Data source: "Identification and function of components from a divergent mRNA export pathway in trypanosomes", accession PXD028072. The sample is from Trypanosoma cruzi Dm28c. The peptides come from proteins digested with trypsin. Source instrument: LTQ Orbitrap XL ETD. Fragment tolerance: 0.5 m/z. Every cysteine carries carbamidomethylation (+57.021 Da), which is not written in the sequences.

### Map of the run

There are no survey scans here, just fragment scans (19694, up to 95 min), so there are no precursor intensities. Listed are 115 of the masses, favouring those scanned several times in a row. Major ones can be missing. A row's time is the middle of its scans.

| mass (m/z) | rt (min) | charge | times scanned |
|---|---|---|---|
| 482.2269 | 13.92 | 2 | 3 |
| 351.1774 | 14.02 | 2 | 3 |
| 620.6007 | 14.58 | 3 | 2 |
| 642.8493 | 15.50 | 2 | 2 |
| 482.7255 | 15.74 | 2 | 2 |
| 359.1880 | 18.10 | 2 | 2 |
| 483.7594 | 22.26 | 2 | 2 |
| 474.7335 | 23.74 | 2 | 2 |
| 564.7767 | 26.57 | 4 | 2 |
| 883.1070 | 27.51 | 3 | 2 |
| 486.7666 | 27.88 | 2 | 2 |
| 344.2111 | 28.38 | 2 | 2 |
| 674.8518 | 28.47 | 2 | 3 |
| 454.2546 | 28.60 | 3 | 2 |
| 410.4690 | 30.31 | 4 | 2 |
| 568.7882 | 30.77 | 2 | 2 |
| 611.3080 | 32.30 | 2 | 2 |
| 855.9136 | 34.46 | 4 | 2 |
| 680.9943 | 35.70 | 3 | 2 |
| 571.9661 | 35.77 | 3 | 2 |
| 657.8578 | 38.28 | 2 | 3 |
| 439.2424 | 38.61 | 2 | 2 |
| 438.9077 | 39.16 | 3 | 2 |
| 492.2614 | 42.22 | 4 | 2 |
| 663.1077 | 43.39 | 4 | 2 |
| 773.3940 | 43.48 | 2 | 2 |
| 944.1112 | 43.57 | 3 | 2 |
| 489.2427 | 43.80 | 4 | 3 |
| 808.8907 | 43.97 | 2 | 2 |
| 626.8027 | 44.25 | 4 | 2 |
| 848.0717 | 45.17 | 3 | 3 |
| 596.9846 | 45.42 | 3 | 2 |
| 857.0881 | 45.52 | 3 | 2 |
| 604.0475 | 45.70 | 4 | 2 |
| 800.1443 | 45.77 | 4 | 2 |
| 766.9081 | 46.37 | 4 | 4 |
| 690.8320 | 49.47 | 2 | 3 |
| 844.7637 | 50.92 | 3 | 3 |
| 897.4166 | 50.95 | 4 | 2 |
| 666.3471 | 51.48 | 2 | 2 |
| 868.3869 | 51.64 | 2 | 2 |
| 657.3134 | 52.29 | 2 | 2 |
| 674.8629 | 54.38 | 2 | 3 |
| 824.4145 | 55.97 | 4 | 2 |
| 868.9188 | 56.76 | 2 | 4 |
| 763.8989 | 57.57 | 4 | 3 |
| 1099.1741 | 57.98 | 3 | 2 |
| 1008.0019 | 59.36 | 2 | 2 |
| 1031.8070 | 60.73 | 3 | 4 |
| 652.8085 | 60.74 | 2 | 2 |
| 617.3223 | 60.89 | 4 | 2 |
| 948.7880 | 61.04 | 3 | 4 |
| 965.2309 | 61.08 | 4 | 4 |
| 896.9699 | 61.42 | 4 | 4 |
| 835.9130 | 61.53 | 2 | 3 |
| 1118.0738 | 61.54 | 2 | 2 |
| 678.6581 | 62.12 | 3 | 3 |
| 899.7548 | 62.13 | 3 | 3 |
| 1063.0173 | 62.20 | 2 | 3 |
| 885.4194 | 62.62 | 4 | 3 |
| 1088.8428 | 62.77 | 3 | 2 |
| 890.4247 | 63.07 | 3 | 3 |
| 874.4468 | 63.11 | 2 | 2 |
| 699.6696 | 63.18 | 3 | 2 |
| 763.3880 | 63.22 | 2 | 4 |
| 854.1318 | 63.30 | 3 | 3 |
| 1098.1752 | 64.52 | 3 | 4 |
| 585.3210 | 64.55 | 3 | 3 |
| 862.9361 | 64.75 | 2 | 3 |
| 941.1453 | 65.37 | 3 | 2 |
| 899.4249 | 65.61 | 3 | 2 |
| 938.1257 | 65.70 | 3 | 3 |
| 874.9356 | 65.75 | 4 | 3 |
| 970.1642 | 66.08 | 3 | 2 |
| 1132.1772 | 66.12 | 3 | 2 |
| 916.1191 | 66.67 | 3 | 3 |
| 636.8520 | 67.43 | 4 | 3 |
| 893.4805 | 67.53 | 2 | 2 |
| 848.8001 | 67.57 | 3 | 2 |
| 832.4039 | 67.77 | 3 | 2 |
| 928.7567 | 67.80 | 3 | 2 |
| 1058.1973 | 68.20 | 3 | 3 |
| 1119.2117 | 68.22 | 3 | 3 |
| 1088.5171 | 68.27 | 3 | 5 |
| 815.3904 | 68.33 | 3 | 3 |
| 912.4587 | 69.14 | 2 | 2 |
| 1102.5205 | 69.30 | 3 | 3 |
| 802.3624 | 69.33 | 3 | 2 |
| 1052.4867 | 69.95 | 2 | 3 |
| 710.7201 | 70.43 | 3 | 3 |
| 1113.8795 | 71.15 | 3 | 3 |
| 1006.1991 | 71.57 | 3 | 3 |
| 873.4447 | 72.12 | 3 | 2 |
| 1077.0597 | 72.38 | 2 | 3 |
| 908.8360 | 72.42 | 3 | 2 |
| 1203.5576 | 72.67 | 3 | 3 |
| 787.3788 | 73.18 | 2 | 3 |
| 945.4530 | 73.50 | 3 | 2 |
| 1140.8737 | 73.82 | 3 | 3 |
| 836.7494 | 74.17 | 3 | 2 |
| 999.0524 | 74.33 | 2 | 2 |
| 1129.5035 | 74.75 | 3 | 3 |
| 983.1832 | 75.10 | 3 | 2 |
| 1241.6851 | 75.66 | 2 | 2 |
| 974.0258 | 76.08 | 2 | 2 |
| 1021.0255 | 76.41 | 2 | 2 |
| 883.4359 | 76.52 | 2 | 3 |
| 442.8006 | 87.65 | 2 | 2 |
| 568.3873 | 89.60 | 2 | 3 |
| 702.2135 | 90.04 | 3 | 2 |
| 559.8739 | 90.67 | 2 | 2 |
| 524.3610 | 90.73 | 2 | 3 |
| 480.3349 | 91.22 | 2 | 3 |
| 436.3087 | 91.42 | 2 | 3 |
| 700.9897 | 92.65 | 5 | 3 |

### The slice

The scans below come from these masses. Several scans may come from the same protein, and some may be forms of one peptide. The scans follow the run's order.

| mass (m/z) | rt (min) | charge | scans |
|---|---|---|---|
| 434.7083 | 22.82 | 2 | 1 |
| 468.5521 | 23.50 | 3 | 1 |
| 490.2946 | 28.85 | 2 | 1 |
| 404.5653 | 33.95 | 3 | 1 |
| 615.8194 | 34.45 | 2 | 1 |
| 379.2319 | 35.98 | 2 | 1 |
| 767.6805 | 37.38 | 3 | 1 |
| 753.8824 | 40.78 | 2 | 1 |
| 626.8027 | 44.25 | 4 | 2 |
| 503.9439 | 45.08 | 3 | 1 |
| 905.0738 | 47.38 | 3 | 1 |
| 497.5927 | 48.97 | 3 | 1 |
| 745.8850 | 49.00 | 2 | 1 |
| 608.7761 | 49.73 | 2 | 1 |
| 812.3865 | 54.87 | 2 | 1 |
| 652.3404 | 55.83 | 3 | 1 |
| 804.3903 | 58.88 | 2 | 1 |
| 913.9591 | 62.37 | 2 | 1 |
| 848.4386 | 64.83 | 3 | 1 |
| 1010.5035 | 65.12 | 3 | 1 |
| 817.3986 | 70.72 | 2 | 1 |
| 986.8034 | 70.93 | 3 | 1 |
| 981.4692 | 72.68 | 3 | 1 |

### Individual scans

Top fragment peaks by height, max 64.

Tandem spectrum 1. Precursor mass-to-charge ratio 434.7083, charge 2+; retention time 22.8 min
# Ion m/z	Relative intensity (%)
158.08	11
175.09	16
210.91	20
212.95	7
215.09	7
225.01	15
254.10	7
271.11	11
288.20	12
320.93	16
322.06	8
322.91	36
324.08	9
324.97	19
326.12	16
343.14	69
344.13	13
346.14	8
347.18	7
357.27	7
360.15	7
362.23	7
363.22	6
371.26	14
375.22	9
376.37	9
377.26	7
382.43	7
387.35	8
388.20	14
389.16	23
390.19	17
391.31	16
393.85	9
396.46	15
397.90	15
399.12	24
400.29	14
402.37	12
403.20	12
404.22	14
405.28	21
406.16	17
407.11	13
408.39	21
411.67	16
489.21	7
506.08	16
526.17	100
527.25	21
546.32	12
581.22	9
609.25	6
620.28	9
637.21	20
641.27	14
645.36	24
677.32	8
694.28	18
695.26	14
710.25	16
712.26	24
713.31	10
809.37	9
Likeliest peptide: RADYMGR 99%
Fragment annotation: 158.08 is y1-NH3, 175.09 is y1, 215.09 is y2-NH3, 343.14 is b3, 346.14 is y3-NH3, 489.21 is b4-NH3, 526.17 is y4, 527.25 is y4 13C, 609.25 is a5, 637.21 is b5, 641.27 is y5, 694.28 is b6, 712.26 is y6, 713.31 is y6 13C

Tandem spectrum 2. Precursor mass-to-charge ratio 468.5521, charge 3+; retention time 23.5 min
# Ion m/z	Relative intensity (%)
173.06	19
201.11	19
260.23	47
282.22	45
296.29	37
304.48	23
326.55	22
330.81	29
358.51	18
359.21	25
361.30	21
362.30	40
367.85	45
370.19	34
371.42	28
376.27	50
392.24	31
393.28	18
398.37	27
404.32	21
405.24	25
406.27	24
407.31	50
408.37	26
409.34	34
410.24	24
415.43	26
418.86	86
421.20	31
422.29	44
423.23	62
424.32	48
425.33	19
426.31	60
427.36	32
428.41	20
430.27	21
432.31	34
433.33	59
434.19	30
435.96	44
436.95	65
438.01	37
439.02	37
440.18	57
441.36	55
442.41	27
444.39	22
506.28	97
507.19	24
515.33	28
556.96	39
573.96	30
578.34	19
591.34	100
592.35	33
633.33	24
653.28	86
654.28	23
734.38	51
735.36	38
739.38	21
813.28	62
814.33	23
Likeliest peptide: TRPVHCFNCGR 98%
Fragment annotation: 296.29 is b5 2+, 376.27 is b6 2+, 392.24 is y3, 407.31 is y6 2+, 506.28 is y4, 507.19 is y4 13C, 573.96 is y9 2+, 591.34 is b5, 592.35 is b5 13C, 653.28 is y5, 654.28 is y5 13C, 813.28 is y6, 814.33 is y6 13C

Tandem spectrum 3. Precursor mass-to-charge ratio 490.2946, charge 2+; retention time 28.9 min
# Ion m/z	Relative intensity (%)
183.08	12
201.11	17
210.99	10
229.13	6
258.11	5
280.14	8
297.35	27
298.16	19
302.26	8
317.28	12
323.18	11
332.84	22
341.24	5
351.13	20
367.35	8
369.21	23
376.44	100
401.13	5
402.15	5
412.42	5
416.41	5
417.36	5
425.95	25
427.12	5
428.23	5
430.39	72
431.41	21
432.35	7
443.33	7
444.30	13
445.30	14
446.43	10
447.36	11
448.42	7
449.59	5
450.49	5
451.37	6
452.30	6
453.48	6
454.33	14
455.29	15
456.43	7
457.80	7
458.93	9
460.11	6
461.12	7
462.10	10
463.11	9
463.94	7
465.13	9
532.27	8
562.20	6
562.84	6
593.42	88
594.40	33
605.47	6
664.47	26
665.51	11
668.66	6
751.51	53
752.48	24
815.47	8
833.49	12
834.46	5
Likeliest peptide: none found

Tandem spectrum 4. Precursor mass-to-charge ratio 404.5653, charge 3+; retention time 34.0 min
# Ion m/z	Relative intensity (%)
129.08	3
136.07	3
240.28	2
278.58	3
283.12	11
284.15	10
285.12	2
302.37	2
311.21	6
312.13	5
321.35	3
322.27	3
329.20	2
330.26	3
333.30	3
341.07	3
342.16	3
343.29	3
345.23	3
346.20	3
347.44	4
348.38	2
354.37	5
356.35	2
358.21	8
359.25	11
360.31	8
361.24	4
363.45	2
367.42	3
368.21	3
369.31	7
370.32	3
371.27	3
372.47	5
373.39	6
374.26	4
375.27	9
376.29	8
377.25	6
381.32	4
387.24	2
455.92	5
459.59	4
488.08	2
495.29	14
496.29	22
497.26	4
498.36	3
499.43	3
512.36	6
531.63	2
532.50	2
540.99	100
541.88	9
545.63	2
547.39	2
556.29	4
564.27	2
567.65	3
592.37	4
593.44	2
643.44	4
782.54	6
Likeliest peptide: MGLKPEPNVVK 99%
Fragment annotation: 345.23 is y3, 540.99 is y10 2+, 556.29 is y5, 782.54 is y7

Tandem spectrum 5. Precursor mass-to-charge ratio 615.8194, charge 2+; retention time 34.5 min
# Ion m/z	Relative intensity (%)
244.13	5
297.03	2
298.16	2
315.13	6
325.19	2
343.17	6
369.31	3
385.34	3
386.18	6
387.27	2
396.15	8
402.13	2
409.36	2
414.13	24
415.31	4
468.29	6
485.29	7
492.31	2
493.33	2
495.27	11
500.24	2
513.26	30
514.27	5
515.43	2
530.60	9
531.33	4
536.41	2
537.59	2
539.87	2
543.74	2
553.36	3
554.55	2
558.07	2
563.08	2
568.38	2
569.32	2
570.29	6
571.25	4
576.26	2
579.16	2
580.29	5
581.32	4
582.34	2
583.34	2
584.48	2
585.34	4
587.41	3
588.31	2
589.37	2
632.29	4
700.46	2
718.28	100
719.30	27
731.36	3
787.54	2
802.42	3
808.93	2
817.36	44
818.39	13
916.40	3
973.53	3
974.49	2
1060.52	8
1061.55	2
Likeliest peptide: AVSGVVPETESR 99%
Fragment annotation: 244.13 is y2-H2O, 297.03 is b4-H2O, 315.13 is b4, 386.18 is a5, 396.15 is b5-H2O, 409.36 is y7 2+, 414.13 is b5, 415.31 is b5 13C, 485.29 is a6, 492.31 is y4, 495.27 is b6-H2O, 513.26 is b6, 514.27 is b6 13C, 530.60 is y10 2+, 580.29 is y11 2+, 718.28 is y6, 719.30 is y6 13C, 817.36 is y7, 818.39 is y7 13C, 916.40 is y8, 973.53 is y9, 974.49 is y9 13C, 1060.52 is y10, 1061.55 is y10 13C

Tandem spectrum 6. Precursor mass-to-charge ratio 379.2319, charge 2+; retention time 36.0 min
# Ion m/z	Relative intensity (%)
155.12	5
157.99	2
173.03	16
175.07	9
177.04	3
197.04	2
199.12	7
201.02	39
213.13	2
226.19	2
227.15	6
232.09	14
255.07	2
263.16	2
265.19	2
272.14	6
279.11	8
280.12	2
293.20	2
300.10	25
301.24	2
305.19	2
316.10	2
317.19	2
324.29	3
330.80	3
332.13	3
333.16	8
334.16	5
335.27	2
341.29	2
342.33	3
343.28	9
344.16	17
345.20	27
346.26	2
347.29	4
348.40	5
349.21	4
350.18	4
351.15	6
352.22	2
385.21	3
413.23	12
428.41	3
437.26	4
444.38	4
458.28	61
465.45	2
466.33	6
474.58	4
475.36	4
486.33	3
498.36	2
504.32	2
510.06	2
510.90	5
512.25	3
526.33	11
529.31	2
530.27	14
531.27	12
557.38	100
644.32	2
Likeliest peptide: AEVILGR 98%
Fragment annotation: 173.03 is a2, 175.07 is y1, 201.02 is b2, 232.09 is y2, 272.14 is a3, 279.11 is y5 2+, 300.10 is b3, 344.16 is y6 2+, 345.20 is y3, 413.23 is b4, 458.28 is y4, 526.33 is b5, 557.38 is y5

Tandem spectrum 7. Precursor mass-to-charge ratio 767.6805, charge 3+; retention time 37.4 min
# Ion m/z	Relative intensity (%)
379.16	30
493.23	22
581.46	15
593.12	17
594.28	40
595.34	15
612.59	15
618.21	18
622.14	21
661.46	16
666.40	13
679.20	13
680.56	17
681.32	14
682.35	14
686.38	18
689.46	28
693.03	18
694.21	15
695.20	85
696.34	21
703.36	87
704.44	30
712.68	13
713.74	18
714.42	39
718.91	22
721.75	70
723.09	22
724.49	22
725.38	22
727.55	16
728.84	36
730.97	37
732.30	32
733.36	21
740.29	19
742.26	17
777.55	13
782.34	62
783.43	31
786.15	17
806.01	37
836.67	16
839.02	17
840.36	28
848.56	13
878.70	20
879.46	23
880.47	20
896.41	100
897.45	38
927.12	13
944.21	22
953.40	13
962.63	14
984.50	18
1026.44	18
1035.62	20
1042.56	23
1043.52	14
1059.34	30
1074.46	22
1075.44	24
Likeliest peptide: FRGYTGASSGGSNYNSTTNFGR 99%
Fragment annotation: 379.16 is y3, 493.23 is y4, 594.28 is y5, 595.34 is y5 13C, 682.35 is b6, 695.20 is y6, 696.34 is y6 13C, 703.36 is b14 2+, 725.38 is a7, 782.34 is y7, 783.43 is y7 13C, 839.02 is y17 2+, 840.36 is b8, 896.41 is y8, 897.45 is y8 13C, 984.50 is b10, 1035.62 is b20 2+, 1059.34 is y9

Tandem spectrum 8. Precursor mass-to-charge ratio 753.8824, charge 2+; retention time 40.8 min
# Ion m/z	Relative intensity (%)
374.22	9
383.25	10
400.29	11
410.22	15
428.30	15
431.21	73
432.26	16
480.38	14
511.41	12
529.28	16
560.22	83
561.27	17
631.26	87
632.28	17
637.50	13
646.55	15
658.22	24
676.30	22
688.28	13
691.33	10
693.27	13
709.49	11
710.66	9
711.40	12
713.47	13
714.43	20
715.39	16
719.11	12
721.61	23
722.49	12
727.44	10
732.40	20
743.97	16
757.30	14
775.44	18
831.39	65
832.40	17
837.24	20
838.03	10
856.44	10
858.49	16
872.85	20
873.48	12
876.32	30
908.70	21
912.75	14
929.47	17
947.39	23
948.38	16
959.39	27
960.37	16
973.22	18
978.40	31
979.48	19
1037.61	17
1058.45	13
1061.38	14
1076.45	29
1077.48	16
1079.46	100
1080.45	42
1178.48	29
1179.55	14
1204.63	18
Likeliest peptide: GSALVTM(ox)VTAEGAQR 99%
Fragment annotation: 374.22 is y3, 400.29 is a5, 410.22 is b5-H2O, 428.30 is b5, 431.21 is y4, 432.26 is y4 13C, 529.28 is b6, 560.22 is y5, 561.27 is y5 13C, 631.26 is y6, 632.28 is y6 13C, 658.22 is b7-H2O, 676.30 is b7, 732.40 is y7, 757.30 is b8-H2O, 775.44 is b8, 831.39 is y8, 832.40 is y8 13C, 858.49 is b9-H2O, 876.32 is b9, 929.47 is b10-H2O, 947.39 is b10, 948.38 is b10 13C, 978.40 is y9, 979.48 is y9 13C, 1058.45 is b11-H2O, 1076.45 is b11, 1077.48 is b11 13C, 1079.46 is y10, 1080.45 is y10 13C, 1178.48 is y11, 1179.55 is y11 13C, 1204.63 is b13

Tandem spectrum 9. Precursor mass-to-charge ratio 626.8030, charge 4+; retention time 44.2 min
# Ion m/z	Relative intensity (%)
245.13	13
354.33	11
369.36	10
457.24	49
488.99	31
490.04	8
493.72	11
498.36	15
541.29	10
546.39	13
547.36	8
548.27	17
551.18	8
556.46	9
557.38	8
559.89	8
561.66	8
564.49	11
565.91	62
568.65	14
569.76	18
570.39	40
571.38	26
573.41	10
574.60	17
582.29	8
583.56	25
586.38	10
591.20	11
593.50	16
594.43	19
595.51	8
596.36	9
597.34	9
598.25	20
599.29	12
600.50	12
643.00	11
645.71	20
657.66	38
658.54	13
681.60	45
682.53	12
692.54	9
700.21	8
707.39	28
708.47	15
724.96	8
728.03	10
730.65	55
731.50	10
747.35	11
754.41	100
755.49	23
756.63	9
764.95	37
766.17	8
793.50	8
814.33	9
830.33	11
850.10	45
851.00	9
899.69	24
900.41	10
Likeliest peptide: DEAFAHLNREDDDVAVHIANPR 99%
Fragment annotation: 245.13 is b2, 457.24 is y4, 488.99 is y9 2+, 570.39 is y5, 657.66 is y17 3+, 681.60 is y18 3+, 707.39 is y6 or b12 2+, 730.65 is y19 3+, 754.41 is y20 3+, 764.95 is b13 2+, 814.33 is b14 2+, 850.10 is b15 2+, 899.69 is b16 2+

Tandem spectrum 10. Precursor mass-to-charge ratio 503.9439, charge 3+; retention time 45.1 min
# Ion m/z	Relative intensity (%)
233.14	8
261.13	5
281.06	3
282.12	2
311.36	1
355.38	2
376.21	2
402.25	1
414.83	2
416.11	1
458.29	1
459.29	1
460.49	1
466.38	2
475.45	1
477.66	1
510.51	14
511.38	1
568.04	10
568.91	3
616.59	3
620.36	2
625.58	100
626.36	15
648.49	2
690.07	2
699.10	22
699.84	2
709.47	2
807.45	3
Likeliest peptide: LFDDGPRPPIVQR 99%
Fragment annotation: 233.14 is a2, 261.13 is b2, 355.38 is y6 2+, 466.38 is y12 3+, 510.51 is y9 2+, 568.04 is y10 2+, 625.58 is y11 2+, 690.07 is y12-H2O 2+, 699.10 is y12 2+, 709.47 is y6

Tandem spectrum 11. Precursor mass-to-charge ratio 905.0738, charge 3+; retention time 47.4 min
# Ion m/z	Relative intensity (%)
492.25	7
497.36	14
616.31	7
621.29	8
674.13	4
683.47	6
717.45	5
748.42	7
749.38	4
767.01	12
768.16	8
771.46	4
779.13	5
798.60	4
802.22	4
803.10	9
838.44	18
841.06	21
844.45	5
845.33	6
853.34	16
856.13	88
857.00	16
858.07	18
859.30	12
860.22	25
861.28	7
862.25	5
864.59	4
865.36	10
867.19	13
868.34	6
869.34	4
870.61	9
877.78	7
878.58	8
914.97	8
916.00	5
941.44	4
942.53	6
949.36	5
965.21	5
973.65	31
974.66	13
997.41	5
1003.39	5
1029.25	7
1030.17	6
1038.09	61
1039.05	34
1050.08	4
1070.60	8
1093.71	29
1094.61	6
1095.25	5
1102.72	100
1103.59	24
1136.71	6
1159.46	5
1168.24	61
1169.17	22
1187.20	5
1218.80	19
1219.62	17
Likeliest peptide: GGYTMEEDLNATSLNDM(ox)GDSVPKPR 99%
Fragment annotation: 492.25 is b5-H2O, 497.36 is y4, 621.29 is b6-H2O, 683.47 is y6, 767.01 is y14 2+, 838.44 is y8-NH3, 856.13 is b16 2+, 865.36 is b8-H2O, 867.19 is y23 3+, 973.65 is y18 2+, 1038.09 is y19 2+, 1093.71 is y20-H2O 2+, 1102.72 is y20 2+, 1168.24 is y21 2+, 1218.80 is y22 2+

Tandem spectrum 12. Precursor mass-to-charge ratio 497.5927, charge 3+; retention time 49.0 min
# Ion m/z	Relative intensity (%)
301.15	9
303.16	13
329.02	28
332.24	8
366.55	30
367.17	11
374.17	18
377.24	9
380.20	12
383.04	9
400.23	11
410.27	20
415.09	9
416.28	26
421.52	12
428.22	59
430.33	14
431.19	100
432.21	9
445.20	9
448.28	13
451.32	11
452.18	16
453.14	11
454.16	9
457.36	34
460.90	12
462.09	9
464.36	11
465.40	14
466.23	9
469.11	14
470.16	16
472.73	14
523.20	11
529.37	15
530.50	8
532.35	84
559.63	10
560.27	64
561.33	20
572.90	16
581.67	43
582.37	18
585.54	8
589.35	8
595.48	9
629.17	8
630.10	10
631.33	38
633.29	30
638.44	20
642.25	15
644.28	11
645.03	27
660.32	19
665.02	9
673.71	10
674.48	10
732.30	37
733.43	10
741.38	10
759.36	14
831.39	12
Against scan 8, this peptide measures about 15.99 Da lighter. The peaks in common include scan 8's b5, y3, y4, y5, y6, y7 and y8. Moved by the same mass: scan 8's b7 to 660.32, b8 to 759.36.
Likeliest peptide: GSALVTMVTAEGAQR 99%
Fragment annotation: 303.16 is y2, 374.17 is y3, 380.20 is b8 2+, 416.28 is y8 2+, 428.22 is b5, 431.19 is y4, 432.21 is y4 13C, 457.36 is b10-H2O 2+, 532.35 is y10 2+, 560.27 is y5, 561.33 is y5 13C, 581.67 is y11 2+, 631.33 is y6, 638.44 is y12 2+, 660.32 is b7, 732.30 is y7, 733.43 is y7 13C, 759.36 is b8, 831.39 is y8

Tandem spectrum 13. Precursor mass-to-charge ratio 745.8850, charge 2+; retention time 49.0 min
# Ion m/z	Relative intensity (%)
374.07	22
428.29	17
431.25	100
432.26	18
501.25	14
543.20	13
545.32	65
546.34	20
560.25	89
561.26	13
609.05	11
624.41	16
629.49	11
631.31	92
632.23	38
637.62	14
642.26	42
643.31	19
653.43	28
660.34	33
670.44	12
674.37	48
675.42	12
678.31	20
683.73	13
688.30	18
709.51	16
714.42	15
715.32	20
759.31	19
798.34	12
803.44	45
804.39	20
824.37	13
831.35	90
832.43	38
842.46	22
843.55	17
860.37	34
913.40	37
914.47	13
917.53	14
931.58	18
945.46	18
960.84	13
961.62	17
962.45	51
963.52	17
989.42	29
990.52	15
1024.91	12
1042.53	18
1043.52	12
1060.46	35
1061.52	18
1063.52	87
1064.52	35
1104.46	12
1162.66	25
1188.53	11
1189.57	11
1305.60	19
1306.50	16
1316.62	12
Same neutral mass as scan 12, at another charge and at about the same time. Recurring here: scan 12's b5, b7, b8, y3, y4, y5, y6 and y8.
Likeliest peptide: GSALVTMVTAEGAQR 99%
Fragment annotation: 374.07 is y3, 428.29 is b5, 431.25 is y4, 432.26 is y4 13C, 501.25 is a6, 543.20 is y5-NH3, 560.25 is y5, 561.26 is y5 13C, 631.31 is y6, 632.23 is y6 13C, 642.26 is b7-H2O, 643.31 is b7-H2O 13C, 660.34 is b7, 715.32 is y7-NH3, 759.31 is b8, 831.35 is y8, 832.43 is y8 13C, 842.46 is b9-H2O, 860.37 is b9, 931.58 is b10, 945.46 is y9-NH3, 962.45 is y9, 963.52 is y9 13C, 1042.53 is b11-H2O, 1043.52 is b11-H2O 13C, 1060.46 is b11, 1061.52 is b11 13C, 1063.52 is y10, 1064.52 is y10 13C, 1162.66 is y11, 1188.53 is b13, 1316.62 is b14

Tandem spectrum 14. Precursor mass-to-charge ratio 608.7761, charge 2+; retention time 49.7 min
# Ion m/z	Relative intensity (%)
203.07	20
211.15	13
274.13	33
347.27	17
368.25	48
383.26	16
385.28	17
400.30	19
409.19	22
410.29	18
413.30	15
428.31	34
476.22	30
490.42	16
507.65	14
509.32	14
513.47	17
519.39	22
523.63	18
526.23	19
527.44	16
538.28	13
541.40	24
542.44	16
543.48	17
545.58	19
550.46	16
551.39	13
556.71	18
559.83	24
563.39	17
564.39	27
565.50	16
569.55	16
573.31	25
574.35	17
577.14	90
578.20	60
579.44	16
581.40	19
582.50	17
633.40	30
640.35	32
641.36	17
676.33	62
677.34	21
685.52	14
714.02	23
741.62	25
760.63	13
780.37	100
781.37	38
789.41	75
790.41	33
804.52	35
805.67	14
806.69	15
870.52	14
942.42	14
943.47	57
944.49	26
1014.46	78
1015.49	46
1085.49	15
Likeliest peptide: MAAYFNGWEK 85%
Fragment annotation: 203.07 is b2, 274.13 is b3, 409.19 is a4, 519.39 is y4, 543.48 is y9 2+, 633.40 is y5, 780.37 is y6, 781.37 is y6 13C, 943.47 is y7, 944.49 is y7 13C, 1014.46 is y8, 1015.49 is y8 13C, 1085.49 is y9

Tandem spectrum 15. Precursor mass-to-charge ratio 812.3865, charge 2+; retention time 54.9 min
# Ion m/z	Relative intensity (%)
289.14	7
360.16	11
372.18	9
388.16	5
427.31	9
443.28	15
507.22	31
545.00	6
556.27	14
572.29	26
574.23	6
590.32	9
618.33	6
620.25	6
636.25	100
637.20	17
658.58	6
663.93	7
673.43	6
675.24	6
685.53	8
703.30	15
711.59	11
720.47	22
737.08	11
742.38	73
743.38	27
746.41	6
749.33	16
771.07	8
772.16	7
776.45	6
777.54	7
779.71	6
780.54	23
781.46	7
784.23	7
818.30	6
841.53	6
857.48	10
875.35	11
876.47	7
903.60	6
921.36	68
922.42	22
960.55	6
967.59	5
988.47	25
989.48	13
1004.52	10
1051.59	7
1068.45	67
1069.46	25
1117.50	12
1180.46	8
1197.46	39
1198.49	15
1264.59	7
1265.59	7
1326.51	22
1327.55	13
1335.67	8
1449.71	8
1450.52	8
Likeliest peptide: LAIEEFDGIEM(ox)ANR 99%
Fragment annotation: 289.14 is y2, 360.16 is y3, 427.31 is b4, 507.22 is y4, 556.27 is b5, 590.32 is y10-H2O 2+, 618.33 is y5-H2O, 636.25 is y5, 637.20 is y5 13C, 663.93 is y11 2+, 675.24 is a6, 703.30 is b6, 720.47 is y12 2+, 749.33 is y6, 818.30 is b7, 875.35 is b8, 876.47 is b8 13C, 921.36 is y8, 922.42 is y8 13C, 960.55 is a9, 988.47 is b9, 989.48 is b9 13C, 1068.45 is y9, 1069.46 is y9 13C, 1117.50 is b10, 1180.46 is y10-NH3, 1197.46 is y10, 1198.49 is y10 13C, 1264.59 is b11, 1265.59 is b11 13C, 1326.51 is y11, 1327.55 is y11 13C, 1335.67 is b12, 1449.71 is b13, 1450.52 is b13 13C

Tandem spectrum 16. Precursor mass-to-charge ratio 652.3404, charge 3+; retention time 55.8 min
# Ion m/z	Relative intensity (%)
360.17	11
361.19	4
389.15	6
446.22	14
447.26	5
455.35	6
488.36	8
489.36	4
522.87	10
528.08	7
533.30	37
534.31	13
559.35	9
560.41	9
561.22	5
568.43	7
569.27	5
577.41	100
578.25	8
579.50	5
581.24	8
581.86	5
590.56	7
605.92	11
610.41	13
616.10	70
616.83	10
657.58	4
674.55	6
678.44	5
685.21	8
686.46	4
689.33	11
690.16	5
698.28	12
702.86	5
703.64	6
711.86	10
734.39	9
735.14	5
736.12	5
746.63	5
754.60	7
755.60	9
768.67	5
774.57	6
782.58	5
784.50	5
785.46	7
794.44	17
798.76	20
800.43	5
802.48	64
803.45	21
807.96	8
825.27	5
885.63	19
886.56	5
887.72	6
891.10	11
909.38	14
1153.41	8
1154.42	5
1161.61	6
Likeliest peptide: KLFVSNLPFDCTSSALR 99%
Fragment annotation: 389.15 is b3, 446.22 is y4, 447.26 is y4 13C, 455.35 is y8 2+, 488.36 is b4, 533.30 is y5, 534.31 is y5 13C, 577.41 is y10 2+, 581.24 is b10 2+, 689.33 is b6, 690.16 is b6 13C, 711.86 is b12 2+, 734.39 is y13 2+, 755.60 is b13 2+, 784.50 is b7-H2O, 785.46 is b7-NH3, 794.44 is y7, 798.76 is b14 2+, 802.48 is b7, 803.45 is b7 13C, 891.10 is b16 2+, 909.38 is y8, 1153.41 is y10, 1154.42 is y10 13C, 1161.61 is b10

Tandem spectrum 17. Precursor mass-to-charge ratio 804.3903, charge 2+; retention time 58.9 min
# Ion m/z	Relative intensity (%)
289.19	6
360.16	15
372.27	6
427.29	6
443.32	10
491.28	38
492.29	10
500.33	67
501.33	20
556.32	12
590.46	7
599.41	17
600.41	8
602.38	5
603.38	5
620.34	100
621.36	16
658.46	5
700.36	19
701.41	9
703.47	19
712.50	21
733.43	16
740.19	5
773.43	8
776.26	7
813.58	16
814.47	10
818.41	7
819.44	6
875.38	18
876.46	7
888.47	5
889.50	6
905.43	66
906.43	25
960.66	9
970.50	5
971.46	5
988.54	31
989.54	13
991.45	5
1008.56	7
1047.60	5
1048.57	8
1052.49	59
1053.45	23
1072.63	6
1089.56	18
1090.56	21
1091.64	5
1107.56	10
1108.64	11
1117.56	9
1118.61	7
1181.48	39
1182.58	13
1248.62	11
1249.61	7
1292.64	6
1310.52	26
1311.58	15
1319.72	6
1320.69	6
Relative to scan 15, this peptide measures about 15.99 Da lighter. Recurring here: that scan's b5, b6, b7, b8, b9, b10, y2 and y3. Shifted by that mass: that scan's b11 to 1248.62, b12 to 1319.72, y4 to 491.28, y5 to 620.34, y6 to 733.43.
Likeliest peptide: LAIEEFDGIEMANR 99%
Fragment annotation: 289.19 is y2, 360.16 is y3, 427.29 is b4, 491.28 is y4, 492.29 is y4 13C, 556.32 is b5, 602.38 is y5-H2O, 603.38 is y5-NH3, 620.34 is y5, 621.36 is y5 13C, 703.47 is b6, 712.50 is y12 2+, 733.43 is y6, 773.43 is y7-NH3, 818.41 is b7, 875.38 is b8, 876.46 is b8 13C, 888.47 is y8-NH3, 905.43 is y8, 906.43 is y8 13C, 970.50 is b9-H2O, 988.54 is b9, 989.54 is b9 13C, 1052.49 is y9, 1053.45 is y9 13C, 1089.56 is a10, 1117.56 is b10, 1118.61 is b10 13C, 1181.48 is y10, 1182.58 is y10 13C, 1248.62 is b11, 1249.61 is b11 13C, 1292.64 is y11-H2O, 1310.52 is y11, 1311.58 is y11 13C, 1319.72 is b12, 1320.69 is b12 13C

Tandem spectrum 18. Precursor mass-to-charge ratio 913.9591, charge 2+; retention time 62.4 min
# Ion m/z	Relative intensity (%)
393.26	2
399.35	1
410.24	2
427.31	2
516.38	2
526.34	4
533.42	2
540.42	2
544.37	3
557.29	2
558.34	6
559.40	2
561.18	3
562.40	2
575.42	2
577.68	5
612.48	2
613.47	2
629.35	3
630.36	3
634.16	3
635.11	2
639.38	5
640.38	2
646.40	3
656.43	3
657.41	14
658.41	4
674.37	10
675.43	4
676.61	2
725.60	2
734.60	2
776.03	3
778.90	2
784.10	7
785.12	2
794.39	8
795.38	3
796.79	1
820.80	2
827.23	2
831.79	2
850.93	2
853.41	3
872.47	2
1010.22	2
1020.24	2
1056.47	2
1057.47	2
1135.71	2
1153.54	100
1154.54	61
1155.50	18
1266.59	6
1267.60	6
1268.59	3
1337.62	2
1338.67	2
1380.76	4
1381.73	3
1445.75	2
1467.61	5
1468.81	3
Relative to scan 16, this peptide measures about 128.10 Da lighter. Shared peaks include scan 16's y7 and y10. Moved by the same mass: scan 16's b6 to 561.18 (b5 here), b7 to 674.37 (b6 here).
Likeliest peptide: LFVSNLPFDCTSSALR 99%
Fragment annotation: 544.37 is b5-NH3, 561.18 is b5, 646.40 is a6, 656.43 is b6-H2O, 657.41 is b6-NH3, 658.41 is b6-NH3 13C, 674.37 is b6, 675.43 is b6 13C, 784.10 is y14 2+, 794.39 is y7, 795.38 is y7 13C, 1056.47 is y9, 1153.54 is y10, 1154.54 is y10 13C, 1380.76 is y12, 1467.61 is y13

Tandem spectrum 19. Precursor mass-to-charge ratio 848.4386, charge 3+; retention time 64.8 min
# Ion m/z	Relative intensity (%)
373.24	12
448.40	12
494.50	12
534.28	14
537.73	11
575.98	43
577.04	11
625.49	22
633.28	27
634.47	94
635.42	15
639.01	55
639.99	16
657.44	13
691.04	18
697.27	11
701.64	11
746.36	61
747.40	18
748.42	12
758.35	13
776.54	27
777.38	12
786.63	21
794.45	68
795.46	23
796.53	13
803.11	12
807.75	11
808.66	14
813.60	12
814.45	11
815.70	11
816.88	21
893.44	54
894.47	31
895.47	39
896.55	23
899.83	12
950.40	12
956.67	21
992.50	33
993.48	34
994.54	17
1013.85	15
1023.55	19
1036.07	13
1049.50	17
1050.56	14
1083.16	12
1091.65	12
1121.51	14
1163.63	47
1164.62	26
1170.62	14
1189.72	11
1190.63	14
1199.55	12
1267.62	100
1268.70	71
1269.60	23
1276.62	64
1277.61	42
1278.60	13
Likeliest peptide: (pyro)-QNHGNVLFVGNLPFQTPWQHVK 99%
Fragment annotation: 448.40 is y7 2+, 534.28 is b5, 633.28 is b6, 634.47 is y10 2+, 639.01 is b12 2+, 691.04 is y11 2+, 697.27 is y5, 746.36 is b7, 747.40 is b7 13C, 776.54 is y13 2+, 794.45 is y6, 795.46 is y6 13C, 893.44 is b8, 894.47 is b8 13C, 895.47 is y7, 896.55 is y7 13C, 899.83 is y15 2+, 992.50 is b9, 1023.55 is y8, 1049.50 is b10, 1050.56 is b10 13C, 1163.63 is b11, 1164.62 is b11 13C, 1170.62 is y9, 1267.62 is y10, 1268.70 is y10 13C, 1276.62 is b12, 1277.61 is b12 13C

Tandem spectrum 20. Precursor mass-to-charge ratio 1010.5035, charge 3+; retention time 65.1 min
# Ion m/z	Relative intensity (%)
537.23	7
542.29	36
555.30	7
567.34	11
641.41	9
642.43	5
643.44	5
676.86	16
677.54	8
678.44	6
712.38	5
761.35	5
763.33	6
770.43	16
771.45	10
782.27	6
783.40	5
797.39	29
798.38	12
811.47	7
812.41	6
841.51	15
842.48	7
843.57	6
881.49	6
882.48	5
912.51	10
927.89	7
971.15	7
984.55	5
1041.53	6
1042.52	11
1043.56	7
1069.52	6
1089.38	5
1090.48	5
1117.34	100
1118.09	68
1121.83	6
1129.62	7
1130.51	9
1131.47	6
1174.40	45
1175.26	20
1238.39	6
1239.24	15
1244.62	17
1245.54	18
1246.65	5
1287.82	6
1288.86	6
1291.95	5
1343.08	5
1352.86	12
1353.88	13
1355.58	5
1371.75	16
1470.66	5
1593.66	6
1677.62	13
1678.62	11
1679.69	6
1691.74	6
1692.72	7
Likeliest peptide: (ac)-STPQVQNPPVEDDEVPTLEAAEVPQVAK 90%
Fragment annotation: 537.23 is b5-H2O, 542.29 is y5, 555.30 is b5, 641.41 is y6, 642.43 is y6 13C, 676.86 is y13 2+, 770.43 is y7, 771.45 is y7 13C, 797.39 is b7, 798.38 is b7 13C, 841.51 is y8, 842.48 is y8 13C, 912.51 is y9, 1041.53 is y10, 1090.48 is b10, 1117.34 is y21 2+, 1130.51 is b21 2+, 1174.40 is y22 2+, 1238.39 is y23 2+, 1244.62 is b23 2+, 1287.82 is y24 2+, 1352.86 is y13, 1677.62 is b15, 1678.62 is b15 13C

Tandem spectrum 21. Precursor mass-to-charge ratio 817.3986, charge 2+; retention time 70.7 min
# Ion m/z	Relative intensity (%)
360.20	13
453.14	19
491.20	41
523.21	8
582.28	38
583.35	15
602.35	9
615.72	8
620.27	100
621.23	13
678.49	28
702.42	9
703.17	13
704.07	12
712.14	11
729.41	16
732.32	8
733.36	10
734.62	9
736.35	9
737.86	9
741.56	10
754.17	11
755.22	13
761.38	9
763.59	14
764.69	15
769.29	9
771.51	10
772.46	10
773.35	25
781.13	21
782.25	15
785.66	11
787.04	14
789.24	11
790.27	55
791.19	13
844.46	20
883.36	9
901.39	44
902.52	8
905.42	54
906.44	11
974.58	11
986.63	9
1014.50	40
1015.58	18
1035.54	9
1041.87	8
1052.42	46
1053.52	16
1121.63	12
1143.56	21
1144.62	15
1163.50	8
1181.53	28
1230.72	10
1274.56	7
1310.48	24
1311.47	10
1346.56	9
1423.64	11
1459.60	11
Compared with scan 17, this peptide measures about 26.02 Da heavier. Shared peaks include that scan's y3, y4, y5, y6, y8, y9, y10 and y11. Moved by the same mass: scan 17's b5 to 582.28, b6 to 729.41, b7 to 844.46, b8 to 901.39, b9 to 1014.50.
Likeliest peptide: (+26)-LAIEEFDGIEMANR 90%
Fragment annotation: 360.20 is y3, 453.14 is y8 2+ or b4, 491.20 is y4, 582.28 is b5, 583.35 is b5 13C, 620.27 is y5, 621.23 is y5 13C, 729.41 is b6, 733.36 is y6, 773.35 is y7-NH3, 790.27 is y7, 791.19 is y7 13C, 844.46 is b7, 883.36 is b8-H2O, 901.39 is b8, 902.52 is b8 13C, 905.42 is y8, 906.44 is y8 13C, 1014.50 is b9, 1015.58 is b9 13C, 1052.42 is y9, 1053.52 is y9 13C, 1143.56 is b10, 1144.62 is b10 13C, 1163.50 is y10-H2O, 1181.53 is y10, 1274.56 is b11, 1310.48 is y11, 1311.47 is y11 13C, 1423.64 is y12, 1459.60 is b13

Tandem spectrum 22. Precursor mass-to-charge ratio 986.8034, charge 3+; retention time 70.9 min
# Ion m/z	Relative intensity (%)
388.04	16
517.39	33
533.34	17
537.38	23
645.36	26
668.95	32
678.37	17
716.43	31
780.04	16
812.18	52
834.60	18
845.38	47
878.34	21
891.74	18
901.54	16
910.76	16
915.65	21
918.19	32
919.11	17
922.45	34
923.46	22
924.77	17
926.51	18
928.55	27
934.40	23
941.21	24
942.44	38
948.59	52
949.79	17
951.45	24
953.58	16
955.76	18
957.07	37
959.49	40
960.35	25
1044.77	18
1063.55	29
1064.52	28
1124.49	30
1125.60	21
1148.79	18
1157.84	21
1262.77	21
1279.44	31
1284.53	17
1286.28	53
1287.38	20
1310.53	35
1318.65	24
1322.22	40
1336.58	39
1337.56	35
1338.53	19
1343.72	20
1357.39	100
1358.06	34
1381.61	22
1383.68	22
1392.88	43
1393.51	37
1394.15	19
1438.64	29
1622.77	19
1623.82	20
Likeliest peptide: FPGTNTFLVFGEAQLGDTAM(ox)EAQEAAAR 90%
Fragment annotation: 388.04 is y4, 517.39 is y5 or b5, 645.36 is y6, 668.95 is y13 2+, 716.43 is y7, 812.18 is b15 2+, 845.38 is y8, 878.34 is b8, 918.19 is y18 2+, 948.59 is b18 2+, 959.49 is b9-H2O, 960.35 is b9-H2O 13C, 1063.55 is y10, 1124.49 is b10, 1125.60 is b10 13C, 1148.79 is b22-H2O 2+, 1157.84 is b22 2+, 1279.44 is y12, 1286.28 is b24 2+, 1310.53 is b12, 1318.65 is y13-H2O, 1336.58 is y13, 1337.56 is y13 13C, 1357.39 is b26 2+, 1358.06 is y26 2+, 1381.61 is b13, 1383.68 is b27-H2O 2+, 1392.88 is b27 2+, 1622.77 is b15, 1623.82 is b15 13C

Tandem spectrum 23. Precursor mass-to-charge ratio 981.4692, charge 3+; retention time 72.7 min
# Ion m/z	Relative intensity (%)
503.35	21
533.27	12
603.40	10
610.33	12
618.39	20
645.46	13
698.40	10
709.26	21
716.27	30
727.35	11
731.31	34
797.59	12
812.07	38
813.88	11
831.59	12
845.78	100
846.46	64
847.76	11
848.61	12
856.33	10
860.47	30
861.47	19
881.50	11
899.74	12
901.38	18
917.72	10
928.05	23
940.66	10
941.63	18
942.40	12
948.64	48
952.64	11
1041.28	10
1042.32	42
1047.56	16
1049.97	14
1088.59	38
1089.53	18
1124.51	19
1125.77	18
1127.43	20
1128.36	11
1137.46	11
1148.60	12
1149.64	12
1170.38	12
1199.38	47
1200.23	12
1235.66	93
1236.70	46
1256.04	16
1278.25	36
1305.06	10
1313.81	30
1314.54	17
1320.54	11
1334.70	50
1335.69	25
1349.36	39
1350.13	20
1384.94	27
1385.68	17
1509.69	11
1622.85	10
Compared with scan 22, this peptide measures about 16.00 Da lighter. Recurring here: scan 22's b10, b15, b15 2+, b18 2+, y6, y7 and y8. Shifted by that mass, divided by the ion's charge: that scan's b24 2+ to 1278.25, b26 2+ to 1349.36, b27 2+ to 1384.94, y10 to 1047.56, y13 to 1320.54.
Likeliest peptide: FPGTNTFLVFGEAQLGDTAMEAQEAAAR 90%
Fragment annotation: 618.39 is b6, 645.46 is y6, 698.40 is y7-H2O, 716.27 is y7, 812.07 is b15 2+, 831.59 is b16-H2O 2+, 845.78 is y8, 860.47 is b8-H2O, 861.47 is b8-H2O 13C, 881.50 is y17 2+, 948.64 is b18 2+, 1047.56 is y10, 1049.97 is b20 2+, 1124.51 is b10, 1148.60 is y11, 1278.25 is b24 2+, 1313.81 is b25 2+, 1320.54 is y13, 1349.36 is b26 2+, 1384.94 is b27 2+, 1509.69 is b14, 1622.85 is b15

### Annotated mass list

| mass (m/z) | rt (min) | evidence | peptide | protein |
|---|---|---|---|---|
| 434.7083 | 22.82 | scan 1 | RADYMGR | RNA-binding protein (V5BNY3) |
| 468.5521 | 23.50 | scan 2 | TRPVHCFNCGR | 40S ribosomal protein S26 (V5BQE2) |
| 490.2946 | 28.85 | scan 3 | unknown | - |
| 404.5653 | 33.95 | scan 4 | MGLKPEPNVVK | Nascent polypeptide associated complex subunit (V5BDN6) |
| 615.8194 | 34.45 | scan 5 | AVSGVVPETESR | Nascent polypeptide associated complex subunit (V5BDN6) |
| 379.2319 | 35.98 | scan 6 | AEVILGR | RNA-binding protein (V5BNY3) |
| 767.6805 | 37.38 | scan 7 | FRGYTGASSGGSNYNSTTNFGR | RNA-binding protein (V5BNY3) |
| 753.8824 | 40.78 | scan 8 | GSALVTM(ox)VTAEGAQR | RNA-binding protein (V5BNY3) |
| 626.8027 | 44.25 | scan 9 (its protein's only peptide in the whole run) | DEAFAHLNREDDDVAVHIANPR | phenylalanine--tRNA ligase (V5DHA5) (rests on one peptide) |
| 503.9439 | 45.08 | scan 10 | LFDDGPRPPIVQR | RNA-binding protein (V5BNY3) |
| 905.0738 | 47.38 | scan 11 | GGYTMEEDLNATSLNDM(ox)GDSVPKPR | RNA-binding protein (V5BNY3) |
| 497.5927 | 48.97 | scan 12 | GSALVTMVTAEGAQR | RNA-binding protein (V5BNY3) |
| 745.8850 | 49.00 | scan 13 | GSALVTMVTAEGAQR | RNA-binding protein (V5BNY3) |
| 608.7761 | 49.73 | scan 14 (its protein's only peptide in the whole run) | MAAYFNGWEK | Putative retrotransposon hot spot (RHS) protein (A0A2V2VDS5) (rests on one peptide) |
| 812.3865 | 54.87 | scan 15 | LAIEEFDGIEM(ox)ANR | RNA-binding protein (V5BNY3) |
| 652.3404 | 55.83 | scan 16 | KLFVSNLPFDCTSSALR | RNA-binding protein (V5BNY3) |
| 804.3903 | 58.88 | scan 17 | LAIEEFDGIEMANR | RNA-binding protein (V5BNY3) |
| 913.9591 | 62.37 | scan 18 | LFVSNLPFDCTSSALR | RNA-binding protein (V5BNY3) |
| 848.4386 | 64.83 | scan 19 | (pyro)-QNHGNVLFVGNLPFQTPWQHVK | RNA-binding protein (V5BNY3) |
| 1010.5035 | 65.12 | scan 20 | (ac)-STPQVQNPPVEDDEVPTLEAAEVPQVAK | Nascent polypeptide associated complex subunit (V5BDN6) |
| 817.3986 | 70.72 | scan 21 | (+26)-LAIEEFDGIEMANR | RNA-binding protein (V5BNY3) |
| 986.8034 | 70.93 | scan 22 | FPGTNTFLVFGEAQLGDTAM(ox)EAQEAAAR | Nascent polypeptide associated complex subunit (V5BDN6) |
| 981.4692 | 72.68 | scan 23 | FPGTNTFLVFGEAQLGDTAMEAQEAAAR | Nascent polypeptide associated complex subunit (V5BDN6) |

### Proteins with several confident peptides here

- Scans 1, 6, 7, 8, 10, 11, 12, 13, 15, 16, 17, 18, 19 and 21: 10 peptides of RNA-binding protein (TCDM_03380, V5BNY3). These scans cover residues 22-43, 67-81, 100-112, 134-187, 197-213, 225-231 and 251-264 of its 276 residues.
- Scans 4, 5, 20, 22 and 23: 4 peptides of Nascent polypeptide associated complex subunit (TCDM_05688, V5BDN6). These scans cover residues 2-29, 41-51 and 72-111 of its 181 residues.